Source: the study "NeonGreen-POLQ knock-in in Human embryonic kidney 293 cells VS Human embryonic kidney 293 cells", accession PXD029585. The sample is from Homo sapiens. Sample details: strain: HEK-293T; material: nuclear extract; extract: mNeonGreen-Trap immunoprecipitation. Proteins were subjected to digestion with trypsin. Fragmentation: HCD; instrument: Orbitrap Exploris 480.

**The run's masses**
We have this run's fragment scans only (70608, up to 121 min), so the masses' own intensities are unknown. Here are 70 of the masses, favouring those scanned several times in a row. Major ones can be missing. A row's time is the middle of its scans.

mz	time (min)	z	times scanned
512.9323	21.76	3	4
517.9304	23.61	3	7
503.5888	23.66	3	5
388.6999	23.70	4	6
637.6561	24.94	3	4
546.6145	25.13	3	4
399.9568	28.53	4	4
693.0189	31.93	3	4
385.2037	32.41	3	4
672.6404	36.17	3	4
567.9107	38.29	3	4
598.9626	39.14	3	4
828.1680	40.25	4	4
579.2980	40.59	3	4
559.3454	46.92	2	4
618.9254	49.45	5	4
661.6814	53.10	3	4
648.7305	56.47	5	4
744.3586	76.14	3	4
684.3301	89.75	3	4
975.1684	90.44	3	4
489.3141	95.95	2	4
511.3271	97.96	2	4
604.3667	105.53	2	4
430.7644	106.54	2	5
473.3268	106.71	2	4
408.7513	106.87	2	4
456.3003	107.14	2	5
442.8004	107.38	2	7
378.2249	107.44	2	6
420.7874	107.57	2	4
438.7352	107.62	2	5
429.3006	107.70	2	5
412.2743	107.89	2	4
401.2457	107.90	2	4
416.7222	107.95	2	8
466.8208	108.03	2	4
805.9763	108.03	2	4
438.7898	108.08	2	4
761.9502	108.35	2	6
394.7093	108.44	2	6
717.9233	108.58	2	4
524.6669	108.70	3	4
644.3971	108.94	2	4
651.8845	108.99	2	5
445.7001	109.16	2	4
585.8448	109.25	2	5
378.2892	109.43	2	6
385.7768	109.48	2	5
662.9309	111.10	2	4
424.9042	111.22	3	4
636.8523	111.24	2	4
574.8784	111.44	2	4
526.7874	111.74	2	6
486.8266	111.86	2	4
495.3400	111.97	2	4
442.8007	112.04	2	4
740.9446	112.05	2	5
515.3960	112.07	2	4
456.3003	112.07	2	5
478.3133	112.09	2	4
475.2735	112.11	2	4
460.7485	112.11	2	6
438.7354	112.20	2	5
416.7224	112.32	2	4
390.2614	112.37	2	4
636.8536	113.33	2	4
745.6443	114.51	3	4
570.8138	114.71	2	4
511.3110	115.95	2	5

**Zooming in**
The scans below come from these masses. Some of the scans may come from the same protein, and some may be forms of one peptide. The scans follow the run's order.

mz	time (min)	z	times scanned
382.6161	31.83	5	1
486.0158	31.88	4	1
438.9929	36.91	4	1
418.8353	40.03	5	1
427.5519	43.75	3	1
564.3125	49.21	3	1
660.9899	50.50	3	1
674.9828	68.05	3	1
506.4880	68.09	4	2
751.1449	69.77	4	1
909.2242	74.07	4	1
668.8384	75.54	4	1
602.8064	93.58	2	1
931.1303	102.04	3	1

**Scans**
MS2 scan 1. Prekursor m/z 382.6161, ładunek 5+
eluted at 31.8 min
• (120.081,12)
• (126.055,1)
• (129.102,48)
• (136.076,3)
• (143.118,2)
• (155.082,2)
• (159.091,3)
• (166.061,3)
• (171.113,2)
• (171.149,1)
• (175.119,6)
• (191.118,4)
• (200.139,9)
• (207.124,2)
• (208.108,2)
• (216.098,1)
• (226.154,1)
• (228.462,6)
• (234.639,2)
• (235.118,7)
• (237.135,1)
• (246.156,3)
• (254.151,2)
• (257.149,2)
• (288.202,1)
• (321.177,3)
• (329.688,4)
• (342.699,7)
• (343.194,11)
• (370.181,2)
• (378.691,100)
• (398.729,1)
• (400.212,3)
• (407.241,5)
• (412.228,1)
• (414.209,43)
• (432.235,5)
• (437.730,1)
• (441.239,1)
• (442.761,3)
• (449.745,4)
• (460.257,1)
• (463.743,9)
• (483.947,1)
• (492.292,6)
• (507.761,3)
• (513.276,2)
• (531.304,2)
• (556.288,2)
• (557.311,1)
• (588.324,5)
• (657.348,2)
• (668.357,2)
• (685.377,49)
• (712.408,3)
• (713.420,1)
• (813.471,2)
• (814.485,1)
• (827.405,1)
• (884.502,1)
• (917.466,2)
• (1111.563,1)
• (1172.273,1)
Fragment annotation: AV-CO internal = 143.12 | PG internal = 155.08 | W immonium = 159.09 | AV internal = 171.11 | y1 = 175.12 | AK internal = 200.14 | y3-NH3^2 = 208.11 | KP internal = 226.15 | y2 = 246.16 | PGV internal = 254.15 | b4^2 = 257.15 | b6^2 = 321.18 | y6^2 = 343.19 | b7-NH3^2 = 370.18 | b7^2 = 378.69 | y7-NH3^2 = 398.73 | y7^2 = 407.24 | b8^2 = 414.21 | y3 = 432.24 | y8^2 = 442.76 | b14^3 = 460.26 | b9^2 = 463.74 | y9^2 = 492.29 | b10^2 = 513.28 | y4 = 531.30 | y5 = 588.32 | y6-NH3 = 668.36 | y6 = 685.38 | y7 = 813.47 | b8 = 827.41 | y8 = 884.50
Call: RRAEAGDAVVAKPGVWAR (prob. 0.99)
From: Mitochondrial import inner membrane translocase subunit Tim29 (TIMM29, Q9BSF4)

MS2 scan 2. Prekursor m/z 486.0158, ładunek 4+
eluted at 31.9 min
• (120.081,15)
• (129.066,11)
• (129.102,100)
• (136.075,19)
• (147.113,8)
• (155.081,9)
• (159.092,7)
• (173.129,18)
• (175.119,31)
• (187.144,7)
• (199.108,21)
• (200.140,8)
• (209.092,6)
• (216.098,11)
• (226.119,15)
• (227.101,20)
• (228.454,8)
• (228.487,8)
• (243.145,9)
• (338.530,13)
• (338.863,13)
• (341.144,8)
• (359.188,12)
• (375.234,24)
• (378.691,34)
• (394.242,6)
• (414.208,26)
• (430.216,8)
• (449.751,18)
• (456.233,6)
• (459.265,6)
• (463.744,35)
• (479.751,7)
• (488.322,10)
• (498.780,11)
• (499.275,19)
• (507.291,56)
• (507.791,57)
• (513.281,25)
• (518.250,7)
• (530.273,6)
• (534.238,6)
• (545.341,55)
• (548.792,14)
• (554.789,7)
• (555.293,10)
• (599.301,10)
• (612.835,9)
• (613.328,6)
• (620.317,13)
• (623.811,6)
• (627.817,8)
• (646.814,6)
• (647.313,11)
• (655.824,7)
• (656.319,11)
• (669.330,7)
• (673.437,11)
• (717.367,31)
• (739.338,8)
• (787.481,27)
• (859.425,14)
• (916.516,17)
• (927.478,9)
Against scan 1, the neutral mass is about 31.99 Da heavier. The peaks in common include that scan's b7^2, b8^2, b9^2 and y1. Shifted by that mass, divided by the ion's charge: that scan's y5 to 620.32, y6 to 717.37, y6^2 to 359.19.
Fragment annotation: W immonium = 159.09 | y1 = 175.12 | y6^2 = 359.19 | b7^2 = 378.69 | b8^2 = 414.21 | b9^2 = 463.74 | b11^2 = 548.79 | b12^2 = 612.84 | y5 = 620.32 | y6 = 717.37 | b7-NH3 = 739.34
Call: RRAEAGDAVVAKPGVW[Dioxidation]AR (prob. 0.85); something unlisted (prob. 0.15)
From: Mitochondrial import inner membrane translocase subunit Tim29 (TIMM29, Q9BSF4)

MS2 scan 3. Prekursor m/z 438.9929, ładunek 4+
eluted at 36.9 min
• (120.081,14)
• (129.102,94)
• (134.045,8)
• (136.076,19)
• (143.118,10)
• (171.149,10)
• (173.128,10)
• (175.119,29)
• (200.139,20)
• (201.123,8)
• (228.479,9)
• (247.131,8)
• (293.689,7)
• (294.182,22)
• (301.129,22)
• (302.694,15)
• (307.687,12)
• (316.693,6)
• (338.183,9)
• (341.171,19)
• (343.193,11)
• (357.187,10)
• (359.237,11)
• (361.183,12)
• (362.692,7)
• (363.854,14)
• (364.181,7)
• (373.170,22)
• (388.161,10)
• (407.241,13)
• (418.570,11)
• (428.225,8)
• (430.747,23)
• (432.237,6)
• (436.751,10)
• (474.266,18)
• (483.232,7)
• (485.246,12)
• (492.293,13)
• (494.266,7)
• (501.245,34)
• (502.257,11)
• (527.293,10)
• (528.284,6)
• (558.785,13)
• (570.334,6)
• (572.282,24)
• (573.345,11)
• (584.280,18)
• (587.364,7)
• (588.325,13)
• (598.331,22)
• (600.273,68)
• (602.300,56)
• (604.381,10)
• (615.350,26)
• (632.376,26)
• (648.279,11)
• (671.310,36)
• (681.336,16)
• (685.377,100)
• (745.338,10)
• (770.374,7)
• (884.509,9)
Compared with scan 1, this peptide measures about 156.10 Da lighter. The peaks in common include scan 1's y1, y3, y5, y6, y6^2, y7^2, y8 and y9^2. Moved by the same mass: that scan's b8 to 671.31 (b7 here).
Fragment annotation: y1 = 175.12 | y6^2 = 343.19 | b3 = 357.19 | y7^2 = 407.24 | b4 = 428.23 | y3 = 432.24 | b5 = 485.25 | y9^2 = 492.29 | y5 = 588.33 | b6 = 600.27 | b7 = 671.31 | y6 = 685.38 | b8 = 770.37 | y8 = 884.51
Call: RAEAGDAVVAKPGVWAR (prob. 0.99)
From: Mitochondrial import inner membrane translocase subunit Tim29 (TIMM29, Q9BSF4)
Probable co-eluting peptide: YHSLAPM[Oxidation]YYR, 3+, precursor 439.54. Ions: b2 = 301.13 | y2 = 338.18 | b3 = 388.16 | b4 = 501.25 | b5 = 572.28 | y4 = 648.28 | y5 = 745.34

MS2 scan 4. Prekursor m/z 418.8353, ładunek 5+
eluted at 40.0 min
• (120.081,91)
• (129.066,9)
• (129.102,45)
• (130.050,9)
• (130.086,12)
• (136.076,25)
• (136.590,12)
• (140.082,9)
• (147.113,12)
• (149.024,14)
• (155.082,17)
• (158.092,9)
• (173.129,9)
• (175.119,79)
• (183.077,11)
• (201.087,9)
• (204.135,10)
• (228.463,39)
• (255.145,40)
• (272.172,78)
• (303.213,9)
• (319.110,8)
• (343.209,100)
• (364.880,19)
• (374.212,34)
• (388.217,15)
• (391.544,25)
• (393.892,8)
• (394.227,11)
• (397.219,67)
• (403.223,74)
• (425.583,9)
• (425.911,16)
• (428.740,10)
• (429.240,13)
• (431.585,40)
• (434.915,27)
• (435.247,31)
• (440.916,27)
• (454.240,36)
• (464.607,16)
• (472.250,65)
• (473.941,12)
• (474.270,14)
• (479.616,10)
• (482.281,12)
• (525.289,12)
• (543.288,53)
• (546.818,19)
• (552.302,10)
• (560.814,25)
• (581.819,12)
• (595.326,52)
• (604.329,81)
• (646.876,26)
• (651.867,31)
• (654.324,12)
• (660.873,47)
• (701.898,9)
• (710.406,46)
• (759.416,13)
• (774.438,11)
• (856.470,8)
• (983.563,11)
Fragment annotation: y2^2 = 136.59 | y1-NH3 = 158.09 | y1 = 175.12 | AE-H2O internal = 183.08 | AE internal = 201.09 | y2-NH3 = 255.15 | y2 = 272.17 | y3 = 343.21 | b10^3 = 374.21 | b11^3 = 403.22 | b12^3 = 440.92 | y4-H2O = 454.24 | y4 = 472.25 | b13^3 = 473.94 | y5 = 543.29 | b10-NH3^2 = 552.30 | b10^2 = 560.81 | b11-H2O^2 = 595.33 | b11^2 = 604.33 | b12-H2O^2 = 651.87 | y6-NH3 = 654.32 | b12^2 = 660.87 | b13-NH3^2 = 701.90 | b13^2 = 710.41 | b14^2 = 774.44 | b9 = 983.56
Call: KDRLALSQAHSLVQAEAPR (prob. 0.99)
From: Mitochondrial import inner membrane translocase subunit Tim29 (TIMM29, Q9BSF4)

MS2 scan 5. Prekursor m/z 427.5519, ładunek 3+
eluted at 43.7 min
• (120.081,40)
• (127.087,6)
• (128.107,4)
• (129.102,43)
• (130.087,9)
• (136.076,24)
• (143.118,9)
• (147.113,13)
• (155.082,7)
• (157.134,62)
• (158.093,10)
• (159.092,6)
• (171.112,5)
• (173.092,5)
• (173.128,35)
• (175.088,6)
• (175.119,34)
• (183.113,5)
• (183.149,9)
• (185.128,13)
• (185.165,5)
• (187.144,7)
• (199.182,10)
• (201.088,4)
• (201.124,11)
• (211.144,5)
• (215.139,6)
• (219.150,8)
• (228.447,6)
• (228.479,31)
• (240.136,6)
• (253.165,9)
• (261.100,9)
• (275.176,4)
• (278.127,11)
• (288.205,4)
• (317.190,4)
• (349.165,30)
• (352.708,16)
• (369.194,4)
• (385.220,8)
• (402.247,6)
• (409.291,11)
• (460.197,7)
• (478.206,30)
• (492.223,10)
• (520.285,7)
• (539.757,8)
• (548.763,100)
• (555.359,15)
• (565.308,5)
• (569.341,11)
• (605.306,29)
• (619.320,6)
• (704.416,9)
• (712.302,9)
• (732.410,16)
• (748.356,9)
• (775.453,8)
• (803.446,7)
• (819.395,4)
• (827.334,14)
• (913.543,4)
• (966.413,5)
Fragment annotation: Y immonium = 136.08 | a2 = 157.13 | y1-NH3 = 158.09 | AE-CO internal = 173.09 | y3^2 = 175.09 | y1 = 175.12 | b2 = 185.13 | AE internal = 201.09 | b4-NH3^2 = 219.15 | y2-NH3 = 261.10 | y2 = 278.13 | y3 = 349.17 | LRD internal = 385.22 | y4-H2O = 460.20 | y4 = 478.21 | y8^2 = 492.22 | y9-H2O^2 = 539.76 | y9^2 = 548.76 | b5 = 569.34 | y10^2 = 605.31 | y6 = 712.30 | b6 = 732.41 | b7 = 803.45 | y7 = 827.33 | y8-NH3 = 966.41
Call: ALLRDYAEACR (prob. 0.99)
From: Mitochondrial import inner membrane translocase subunit Tim29 (TIMM29, Q9BSF4)

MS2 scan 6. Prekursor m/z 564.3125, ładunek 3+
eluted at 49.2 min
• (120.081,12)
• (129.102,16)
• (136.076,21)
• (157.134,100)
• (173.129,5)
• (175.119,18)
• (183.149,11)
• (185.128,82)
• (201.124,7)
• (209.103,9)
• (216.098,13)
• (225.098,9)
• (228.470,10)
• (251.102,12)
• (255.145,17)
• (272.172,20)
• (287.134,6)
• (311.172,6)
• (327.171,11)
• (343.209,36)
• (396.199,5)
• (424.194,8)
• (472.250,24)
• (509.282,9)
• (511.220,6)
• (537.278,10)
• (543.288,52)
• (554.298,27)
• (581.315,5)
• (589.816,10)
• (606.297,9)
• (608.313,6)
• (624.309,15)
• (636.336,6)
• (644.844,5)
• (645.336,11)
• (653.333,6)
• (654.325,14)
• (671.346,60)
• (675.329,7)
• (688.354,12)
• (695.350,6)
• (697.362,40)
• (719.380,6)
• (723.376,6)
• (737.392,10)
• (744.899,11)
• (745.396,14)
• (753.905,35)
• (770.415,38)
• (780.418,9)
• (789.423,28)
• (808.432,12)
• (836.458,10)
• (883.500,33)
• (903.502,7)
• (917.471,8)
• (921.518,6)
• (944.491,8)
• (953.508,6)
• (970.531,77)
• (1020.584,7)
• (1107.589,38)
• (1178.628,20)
Against scan 4, this peptide measures about 399.22 Da lighter. The peaks in common include that scan's y1, y2, y3, y4 and y5.
Fragment annotation: a2 = 157.13 | LS-CO internal = 173.13 | y1 = 175.12 | b2 = 185.13 | LS internal = 201.12 | AH internal = 209.10 | SQ internal = 216.10 | HS internal = 225.10 | y2-NH3 = 255.15 | y2 = 272.17 | SQA internal = 287.13 | y6-H2O^2 = 327.17 | y3 = 343.21 | SQAH internal = 424.19 | y4 = 472.25 | y5 = 543.29 | y10^2 = 554.30 | y11^2 = 589.82 | y12-H2O^2 = 644.84 | y12-NH3^2 = 645.34 | y6-H2O = 653.33 | y6-NH3 = 654.33 | y6 = 671.35 | y13-H2O^2 = 688.35 | y13^2 = 697.36 | y14-H2O^2 = 744.90 | y14-NH3^2 = 745.40 | y14^2 = 753.91 | y7 = 770.42 | y15-H2O^2 = 780.42 | y15^2 = 789.42 | b8 = 808.43 | y8 = 883.50 | b9-H2O = 903.50 | b9 = 921.52 | y9-NH3 = 953.51 | y9 = 970.53 | b10 = 1020.58 | y10 = 1107.59 | y11 = 1178.63
Call: LALSQAHSLVQAEAPR (prob. 0.99)
From: Mitochondrial import inner membrane translocase subunit Tim29 (TIMM29, Q9BSF4)

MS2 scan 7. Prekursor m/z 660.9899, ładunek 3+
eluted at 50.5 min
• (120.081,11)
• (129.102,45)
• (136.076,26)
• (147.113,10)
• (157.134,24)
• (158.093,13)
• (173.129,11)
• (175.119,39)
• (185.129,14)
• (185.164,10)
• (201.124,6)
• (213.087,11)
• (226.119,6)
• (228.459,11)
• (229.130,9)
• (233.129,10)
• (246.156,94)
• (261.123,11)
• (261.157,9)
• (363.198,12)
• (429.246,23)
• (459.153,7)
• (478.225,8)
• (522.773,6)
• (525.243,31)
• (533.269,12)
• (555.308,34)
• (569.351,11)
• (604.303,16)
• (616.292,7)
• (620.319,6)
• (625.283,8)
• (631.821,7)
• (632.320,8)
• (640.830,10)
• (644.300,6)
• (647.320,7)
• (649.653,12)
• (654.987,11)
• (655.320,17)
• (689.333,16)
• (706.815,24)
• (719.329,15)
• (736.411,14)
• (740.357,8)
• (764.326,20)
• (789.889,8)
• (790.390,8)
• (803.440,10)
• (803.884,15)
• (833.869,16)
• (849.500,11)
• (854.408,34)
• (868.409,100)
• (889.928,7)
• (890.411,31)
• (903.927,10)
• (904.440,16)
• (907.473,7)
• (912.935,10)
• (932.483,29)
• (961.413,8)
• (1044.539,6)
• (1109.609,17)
Compared with scan 5, the neutral mass is about 700.31 Da heavier. The peaks in common include scan 5's b2, b7 and y1. Moved by the same mass, divided by the ion's charge: scan 5's y3^2 to 525.24 (y10^2 here).
Fragment annotation: Y immonium = 136.08 | a2 = 157.13 | y1-NH3 = 158.09 | y1 = 175.12 | b2 = 185.13 | y2-NH3 = 229.13 | y2 = 246.16 | y10^2 = 525.24 | y5 = 533.27 | y6 = 604.30 | y12^2 = 625.28 | b11^2 = 631.82 | b11^2 13C = 632.32 | prec-H2O^3 = 654.99 | prec-NH3^3 = 655.32 | b12^2 = 689.33 | y13^2 = 706.82 | y7 = 719.33 | y14^2 = 764.33 | b7 = 803.44 | b15^2 = 803.88 | y15-NH3^2 = 833.87 | b16^2 = 868.41 | y16-NH3^2 = 890.41 | b17^2 = 903.93 | b8 = 932.48 | y9-NH3 = 961.41
Call: ALLRDYAEACRDASAEAR (prob. 0.99)
From: Mitochondrial import inner membrane translocase subunit Tim29 (TIMM29, Q9BSF4)

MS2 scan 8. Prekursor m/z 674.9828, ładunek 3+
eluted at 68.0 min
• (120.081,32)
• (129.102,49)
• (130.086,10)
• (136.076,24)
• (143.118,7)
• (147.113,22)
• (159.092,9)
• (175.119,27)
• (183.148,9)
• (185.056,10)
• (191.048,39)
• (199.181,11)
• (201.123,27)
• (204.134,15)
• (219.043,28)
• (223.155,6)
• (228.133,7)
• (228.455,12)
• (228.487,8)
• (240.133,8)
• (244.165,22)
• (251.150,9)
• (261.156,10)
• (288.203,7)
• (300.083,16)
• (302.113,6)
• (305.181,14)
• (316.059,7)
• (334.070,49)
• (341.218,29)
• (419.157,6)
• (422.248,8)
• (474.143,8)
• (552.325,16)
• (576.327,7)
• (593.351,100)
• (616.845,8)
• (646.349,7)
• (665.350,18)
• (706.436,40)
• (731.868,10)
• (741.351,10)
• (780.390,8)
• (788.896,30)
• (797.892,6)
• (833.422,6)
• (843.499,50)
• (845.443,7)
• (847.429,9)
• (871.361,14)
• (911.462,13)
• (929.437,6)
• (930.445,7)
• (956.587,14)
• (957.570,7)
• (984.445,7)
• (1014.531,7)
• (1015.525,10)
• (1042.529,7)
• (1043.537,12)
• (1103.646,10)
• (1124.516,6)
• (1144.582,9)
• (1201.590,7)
Fragment annotation: F immonium = 120.08 | y1 = 175.12 | a2 = 191.05 | b2 = 219.04 | LH-CO internal = 223.16 | IN internal = 228.13 | LH internal = 251.15 | y2 = 288.20 | b3-H2O = 316.06 | b3 = 334.07 | y7^2 = 422.25 | NDDE internal = 474.14 | y9^2 = 552.33 | y5-NH3 = 576.33 | y5 = 593.35 | y10^2 = 616.85 | y11-H2O^2 = 665.35 | y6 = 706.44 | y12^2 = 731.87 | y13-NH3^2 = 780.39 | y13^2 = 788.90 | y7 = 843.50 | y14^2 = 845.44 | y8 = 956.59 | y9 = 1103.65
Call: DCDINDDEFLHLPAHLR (prob. 0.99)
From: Mitochondrial import inner membrane translocase subunit Tim29 (TIMM29, Q9BSF4)

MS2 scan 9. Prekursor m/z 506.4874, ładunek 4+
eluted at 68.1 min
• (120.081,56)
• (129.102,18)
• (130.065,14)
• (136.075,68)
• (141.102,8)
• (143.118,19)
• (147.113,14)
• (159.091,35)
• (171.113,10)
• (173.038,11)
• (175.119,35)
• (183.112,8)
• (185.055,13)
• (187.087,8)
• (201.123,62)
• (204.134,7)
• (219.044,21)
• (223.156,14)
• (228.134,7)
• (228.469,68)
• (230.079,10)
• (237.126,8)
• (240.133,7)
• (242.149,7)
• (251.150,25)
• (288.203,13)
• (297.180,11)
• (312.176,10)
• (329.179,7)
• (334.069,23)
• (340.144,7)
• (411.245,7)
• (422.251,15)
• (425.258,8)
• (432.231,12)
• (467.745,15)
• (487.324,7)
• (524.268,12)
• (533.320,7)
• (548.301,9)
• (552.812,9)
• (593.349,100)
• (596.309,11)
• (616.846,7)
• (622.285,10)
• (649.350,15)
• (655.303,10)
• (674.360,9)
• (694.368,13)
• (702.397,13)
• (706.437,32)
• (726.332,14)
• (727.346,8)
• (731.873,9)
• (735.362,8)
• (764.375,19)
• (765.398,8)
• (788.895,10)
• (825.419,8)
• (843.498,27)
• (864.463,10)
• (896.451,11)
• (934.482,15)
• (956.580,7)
The same neutral mass as scan 8, at another charge and at about the same time. Recurring here: that scan's y5, y6, y7, y7^2, y8, y10^2, y12^2 and y13^2.
Fragment annotation: F immonium = 120.08 | y1 = 175.12 | b2 = 219.04 | y2 = 288.20 | y5^2 = 297.18 | b3 = 334.07 | y7^2 = 422.25 | y3 = 425.26 | y5 = 593.35 | y10^2 = 616.85 | y11^2 = 674.36 | y6 = 706.44 | y12^2 = 731.87 | y13^2 = 788.90 | y7 = 843.50 | y8 = 956.58
Call: DCDINDDEFLHLPAHLR (prob. 0.99)
From: Mitochondrial import inner membrane translocase subunit Tim29 (TIMM29, Q9BSF4)
Probable co-eluting peptide: MAHLAMAVAWGTVSGIAVDTHVHR, 5+, precursor 506.86. Ions: y2 = 312.18 | b3 = 340.14 | y3 = 411.25 | b5 = 524.27 | y4 = 548.30 | y5 = 649.35 | b6 = 655.30 | y6 = 764.38 | b9 = 896.45 | y8 = 934.48

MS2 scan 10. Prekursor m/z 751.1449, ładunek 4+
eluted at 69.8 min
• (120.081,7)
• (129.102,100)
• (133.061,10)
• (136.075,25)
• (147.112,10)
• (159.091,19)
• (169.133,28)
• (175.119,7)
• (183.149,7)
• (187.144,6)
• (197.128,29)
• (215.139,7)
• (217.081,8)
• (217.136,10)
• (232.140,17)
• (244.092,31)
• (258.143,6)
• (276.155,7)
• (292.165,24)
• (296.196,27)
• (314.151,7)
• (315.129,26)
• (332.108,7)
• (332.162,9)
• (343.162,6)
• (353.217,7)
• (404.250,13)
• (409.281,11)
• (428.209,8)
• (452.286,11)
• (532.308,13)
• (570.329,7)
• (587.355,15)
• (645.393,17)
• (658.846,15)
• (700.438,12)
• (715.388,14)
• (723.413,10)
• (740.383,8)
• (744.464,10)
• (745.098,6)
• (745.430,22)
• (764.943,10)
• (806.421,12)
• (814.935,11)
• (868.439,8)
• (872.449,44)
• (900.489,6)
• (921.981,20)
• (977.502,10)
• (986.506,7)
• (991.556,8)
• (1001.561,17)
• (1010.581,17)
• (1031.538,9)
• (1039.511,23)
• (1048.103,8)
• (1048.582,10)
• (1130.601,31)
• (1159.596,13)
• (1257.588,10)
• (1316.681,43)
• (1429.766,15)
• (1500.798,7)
Fragment annotation: y1-H2O = 129.10 | Y immonium = 136.08 | y1 = 147.11 | W immonium = 159.09 | PV-CO internal = 169.13 | LT-CO internal = 187.14 | PV internal = 197.13 | LT internal = 215.14 | TD internal = 217.08 | DQ internal = 244.09 | y2-H2O = 258.14 | y2 = 276.16 | b2 = 292.17 | PVV internal = 296.20 | DQA internal = 315.13 | TDD internal = 332.11 | DQV internal = 343.16 | y3 = 404.25 | PVVL internal = 409.28 | y4 = 532.31 | b5-NH3 = 570.33 | b5 = 587.36 | y5 = 645.39 | y10^2 = 658.85 | b6 = 700.44 | y11^2 = 715.39 | y6 = 744.46 | y13-NH3^2 = 806.42 | y13^2 = 814.94 | y14^2 = 872.45 | y15^2 = 921.98 | y16-NH3^2 = 977.50 | y8 = 1001.56 | b9 = 1031.54 | y9 = 1130.60 | b10 = 1159.60 | y10 = 1316.68 | y11 = 1429.77 | y12 = 1500.80
Call: YKPVVLTDDQVDQALWEEQVLQKEK (prob. 0.99)
From: Mitochondrial import inner membrane translocase subunit Tim29 (TIMM29, Q9BSF4)

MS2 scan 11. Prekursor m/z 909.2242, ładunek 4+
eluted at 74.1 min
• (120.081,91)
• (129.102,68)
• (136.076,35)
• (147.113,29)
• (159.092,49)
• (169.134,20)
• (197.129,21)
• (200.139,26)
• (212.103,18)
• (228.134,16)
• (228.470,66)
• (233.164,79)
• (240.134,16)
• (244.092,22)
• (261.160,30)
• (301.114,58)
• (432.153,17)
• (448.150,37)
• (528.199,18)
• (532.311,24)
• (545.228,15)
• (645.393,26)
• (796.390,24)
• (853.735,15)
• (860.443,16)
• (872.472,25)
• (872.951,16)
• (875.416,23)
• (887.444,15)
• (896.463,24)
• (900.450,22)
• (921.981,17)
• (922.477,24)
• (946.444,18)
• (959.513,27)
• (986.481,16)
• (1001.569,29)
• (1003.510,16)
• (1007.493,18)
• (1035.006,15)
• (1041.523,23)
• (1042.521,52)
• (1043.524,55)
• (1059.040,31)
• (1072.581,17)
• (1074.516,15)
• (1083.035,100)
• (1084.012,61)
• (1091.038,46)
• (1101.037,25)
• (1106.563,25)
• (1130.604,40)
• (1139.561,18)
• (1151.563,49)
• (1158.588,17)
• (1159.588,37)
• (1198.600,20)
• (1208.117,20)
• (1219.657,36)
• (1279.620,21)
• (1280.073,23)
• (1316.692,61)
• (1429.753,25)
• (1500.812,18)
Against scan 10, the neutral mass is about 632.32 Da heavier. The peaks in common include scan 10's y4, y5, y8, y9, y10, y11, y12 and y15^2. Shifted by that mass: that scan's b5 to 1219.66 (b10 here).
Fragment annotation: F immonium = 120.08 | y1-H2O = 129.10 | Y immonium = 136.08 | y1 = 147.11 | W immonium = 159.09 | PV-CO internal = 169.13 | PV internal = 197.13 | QV-CO internal = 200.14 | QV internal = 228.13 | a2 = 233.16 | DQ internal = 244.09 | b2 = 261.16 | y4 = 532.31 | y5 = 645.39 | b6 = 796.39 | b15-H2O^2 = 887.44 | b15^2 = 896.46 | y15^2 = 921.98 | y15^2 13C = 922.48 | y8 = 1001.57 | b17^2 = 1003.51 | y17-NH3^2 = 1035.01 | y17^2 = 1043.52 | b18-NH3^2 = 1059.04 | y18^2 = 1101.04 | y9 = 1130.60 | y19^2 = 1151.56 | b20^2 = 1159.59 | y20^2 = 1208.12 | b10 = 1219.66 | y10 = 1316.69 | y11 = 1429.75 | y12 = 1500.81
Call: LFDEKYKPVVLTDDQVDQALWEEQVLQKEK (prob. 0.99)
From: Mitochondrial import inner membrane translocase subunit Tim29 (TIMM29, Q9BSF4)

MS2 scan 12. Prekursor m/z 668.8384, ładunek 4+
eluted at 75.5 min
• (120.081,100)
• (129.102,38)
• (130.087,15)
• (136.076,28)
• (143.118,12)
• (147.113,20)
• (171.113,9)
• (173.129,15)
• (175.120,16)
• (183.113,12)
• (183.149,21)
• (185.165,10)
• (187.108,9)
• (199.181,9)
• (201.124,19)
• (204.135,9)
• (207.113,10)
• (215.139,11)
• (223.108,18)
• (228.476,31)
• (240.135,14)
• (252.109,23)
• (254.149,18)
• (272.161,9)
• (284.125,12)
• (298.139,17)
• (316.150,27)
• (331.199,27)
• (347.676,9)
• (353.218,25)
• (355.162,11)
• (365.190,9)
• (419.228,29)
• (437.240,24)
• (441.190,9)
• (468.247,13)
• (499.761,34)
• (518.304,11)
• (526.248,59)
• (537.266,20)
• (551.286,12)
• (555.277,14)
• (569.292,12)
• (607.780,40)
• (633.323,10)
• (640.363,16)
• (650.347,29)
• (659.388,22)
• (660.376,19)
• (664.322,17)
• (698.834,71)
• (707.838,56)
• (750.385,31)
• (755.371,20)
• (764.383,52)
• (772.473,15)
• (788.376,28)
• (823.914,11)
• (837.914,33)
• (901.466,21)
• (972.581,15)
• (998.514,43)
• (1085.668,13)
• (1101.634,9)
Fragment annotation: F immonium = 120.08 | y1-H2O = 129.10 | y1-NH3 = 130.09 | Y immonium = 136.08 | y1 = 147.11 | IS-CO internal = 173.13 | IS-H2O internal = 183.11 | IS internal = 201.12 | y3 = 331.20 | b5^2 = 347.68 | y9^2 = 499.76 | b8^2 = 526.25 | b9^2 = 607.78 | b10^2 = 664.32 | b11-H2O^2 = 698.83 | b11^2 = 707.84 | b12-H2O^2 = 755.37 | b12^2 = 764.38 | y7 = 788.38 | b13^2 = 837.91 | y8 = 901.47 | y9 = 998.51
Call: RHREDIEDYISLFPLDDVQPSK (prob. 0.99)
From: Mediator of RNA polymerase II transcription subunit 24 (MED24, O75448)

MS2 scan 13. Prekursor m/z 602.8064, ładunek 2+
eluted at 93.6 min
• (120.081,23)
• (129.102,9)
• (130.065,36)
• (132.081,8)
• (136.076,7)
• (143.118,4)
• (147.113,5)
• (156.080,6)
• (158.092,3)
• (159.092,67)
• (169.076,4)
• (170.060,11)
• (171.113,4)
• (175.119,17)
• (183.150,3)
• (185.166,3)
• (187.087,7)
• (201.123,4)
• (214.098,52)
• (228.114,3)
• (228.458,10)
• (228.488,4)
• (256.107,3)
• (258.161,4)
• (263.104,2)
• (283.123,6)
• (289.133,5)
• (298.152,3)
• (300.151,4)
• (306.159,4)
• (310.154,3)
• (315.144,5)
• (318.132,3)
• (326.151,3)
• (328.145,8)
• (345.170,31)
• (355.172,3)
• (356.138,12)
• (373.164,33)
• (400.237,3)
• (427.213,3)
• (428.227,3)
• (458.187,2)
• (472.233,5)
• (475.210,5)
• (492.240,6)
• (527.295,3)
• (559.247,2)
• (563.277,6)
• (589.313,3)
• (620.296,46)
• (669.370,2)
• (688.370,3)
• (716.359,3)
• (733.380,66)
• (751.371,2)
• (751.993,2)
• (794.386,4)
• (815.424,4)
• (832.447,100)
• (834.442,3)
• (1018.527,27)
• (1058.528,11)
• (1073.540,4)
Fragment annotation: LG-CO internal = 143.12 | y1-NH3 = 158.09 | W immonium = 159.09 | LG internal = 171.11 | y1 = 175.12 | y2-NH3 = 289.13 | y2 = 306.16 | GAW internal = 315.14 | a2 = 345.17 | b2 = 373.16 | LGAW internal = 428.23 | b3 = 472.23 | y3-NH3 = 475.21 | y3 = 492.24 | y4 = 563.28 | y5 = 620.30 | y6-NH3 = 716.36 | y6 = 733.38 | y7-NH3 = 815.42 | y7 = 832.45 | y8 = 1018.53
Call: WWVLGAWMR (prob. 0.99)
From: Mitochondrial import inner membrane translocase subunit Tim29 (TIMM29, Q9BSF4)

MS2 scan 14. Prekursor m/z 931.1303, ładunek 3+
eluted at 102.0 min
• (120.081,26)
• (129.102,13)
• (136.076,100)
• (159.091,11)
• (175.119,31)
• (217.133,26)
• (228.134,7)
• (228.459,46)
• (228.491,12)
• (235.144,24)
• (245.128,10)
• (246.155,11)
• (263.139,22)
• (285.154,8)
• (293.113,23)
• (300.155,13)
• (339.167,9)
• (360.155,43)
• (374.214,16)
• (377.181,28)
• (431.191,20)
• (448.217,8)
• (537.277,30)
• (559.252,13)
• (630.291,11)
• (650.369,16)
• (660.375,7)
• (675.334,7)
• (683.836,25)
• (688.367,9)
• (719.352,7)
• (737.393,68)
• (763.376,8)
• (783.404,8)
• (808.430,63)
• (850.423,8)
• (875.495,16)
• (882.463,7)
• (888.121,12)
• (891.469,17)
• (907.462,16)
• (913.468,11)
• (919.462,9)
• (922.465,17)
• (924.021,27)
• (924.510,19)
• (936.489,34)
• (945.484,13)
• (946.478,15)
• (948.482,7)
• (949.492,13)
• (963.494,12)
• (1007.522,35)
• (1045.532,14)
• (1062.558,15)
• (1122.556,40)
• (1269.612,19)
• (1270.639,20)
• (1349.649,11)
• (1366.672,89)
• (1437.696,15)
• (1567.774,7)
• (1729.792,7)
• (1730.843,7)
Fragment annotation: F immonium = 120.08 | Y immonium = 136.08 | y1 = 175.12 | NL internal = 228.13 | a2 = 235.14 | b2-H2O = 245.13 | y2 = 246.16 | b2 = 263.14 | NLG internal = 285.15 | YE internal = 293.11 | b3-NH3 = 360.16 | y3 = 374.21 | b3 = 377.18 | APFD internal = 431.19 | y4 = 537.28 | PFDAQ internal = 559.25 | PFDAQA internal = 630.29 | y5 = 650.37 | b6 = 660.38 | y12-NH3^2 = 675.33 | y12^2 = 683.84 | y13^2 = 719.35 | y6 = 737.39 | b7 = 763.38 | y7 = 808.43 | b8 = 850.42 | y8-NH3 = 919.46 | y8 = 936.49 | b9-H2O = 945.48 | b9-NH3 = 946.48 | b9 = 963.49 | y9 = 1007.52 | b10-NH3 = 1045.53 | b10 = 1062.56 | y10 = 1122.56 | y11 = 1269.61 | y12-NH3 = 1349.65 | y12 = 1366.67 | y13 = 1437.70 | y15 = 1729.79
Call: YVNLGLCSLVYEAPFDAQASLYQAR (prob. 0.99)
From: Mitochondrial import inner membrane translocase subunit Tim29 (TIMM29, Q9BSF4)

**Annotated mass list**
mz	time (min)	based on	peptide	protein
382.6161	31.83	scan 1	RRAEAGDAVVAKPGVWAR	TIMM29
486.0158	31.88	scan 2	RRAEAGDAVVAKPGVW[Dioxidation]AR	TIMM29
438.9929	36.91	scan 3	RAEAGDAVVAKPGVWAR	TIMM29
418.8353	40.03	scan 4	KDRLALSQAHSLVQAEAPR	TIMM29
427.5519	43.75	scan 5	ALLRDYAEACR	TIMM29
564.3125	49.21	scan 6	LALSQAHSLVQAEAPR	TIMM29
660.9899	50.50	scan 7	ALLRDYAEACRDASAEAR	TIMM29
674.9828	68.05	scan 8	DCDINDDEFLHLPAHLR	TIMM29
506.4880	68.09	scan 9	DCDINDDEFLHLPAHLR	TIMM29
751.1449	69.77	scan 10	YKPVVLTDDQVDQALWEEQVLQKEK	TIMM29
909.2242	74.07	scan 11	LFDEKYKPVVLTDDQVDQALWEEQVLQKEK	TIMM29
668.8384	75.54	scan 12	RHREDIEDYISLFPLDDVQPSK	MED24
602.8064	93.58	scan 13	WWVLGAWMR	TIMM29
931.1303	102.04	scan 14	YVNLGLCSLVYEAPFDAQASLYQAR	TIMM29

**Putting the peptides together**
- Scans 1, 2, 3, 4, 5, 6, 7, 8, 9, 10, 11, 13 and 14: 11 peptides of Mitochondrial import inner membrane translocase subunit Tim29 (TIMM29, Q9BSF4). These scans cover residues 13-30, 37-54, 124-148, 172-197 and 212-260 of its 260 residues.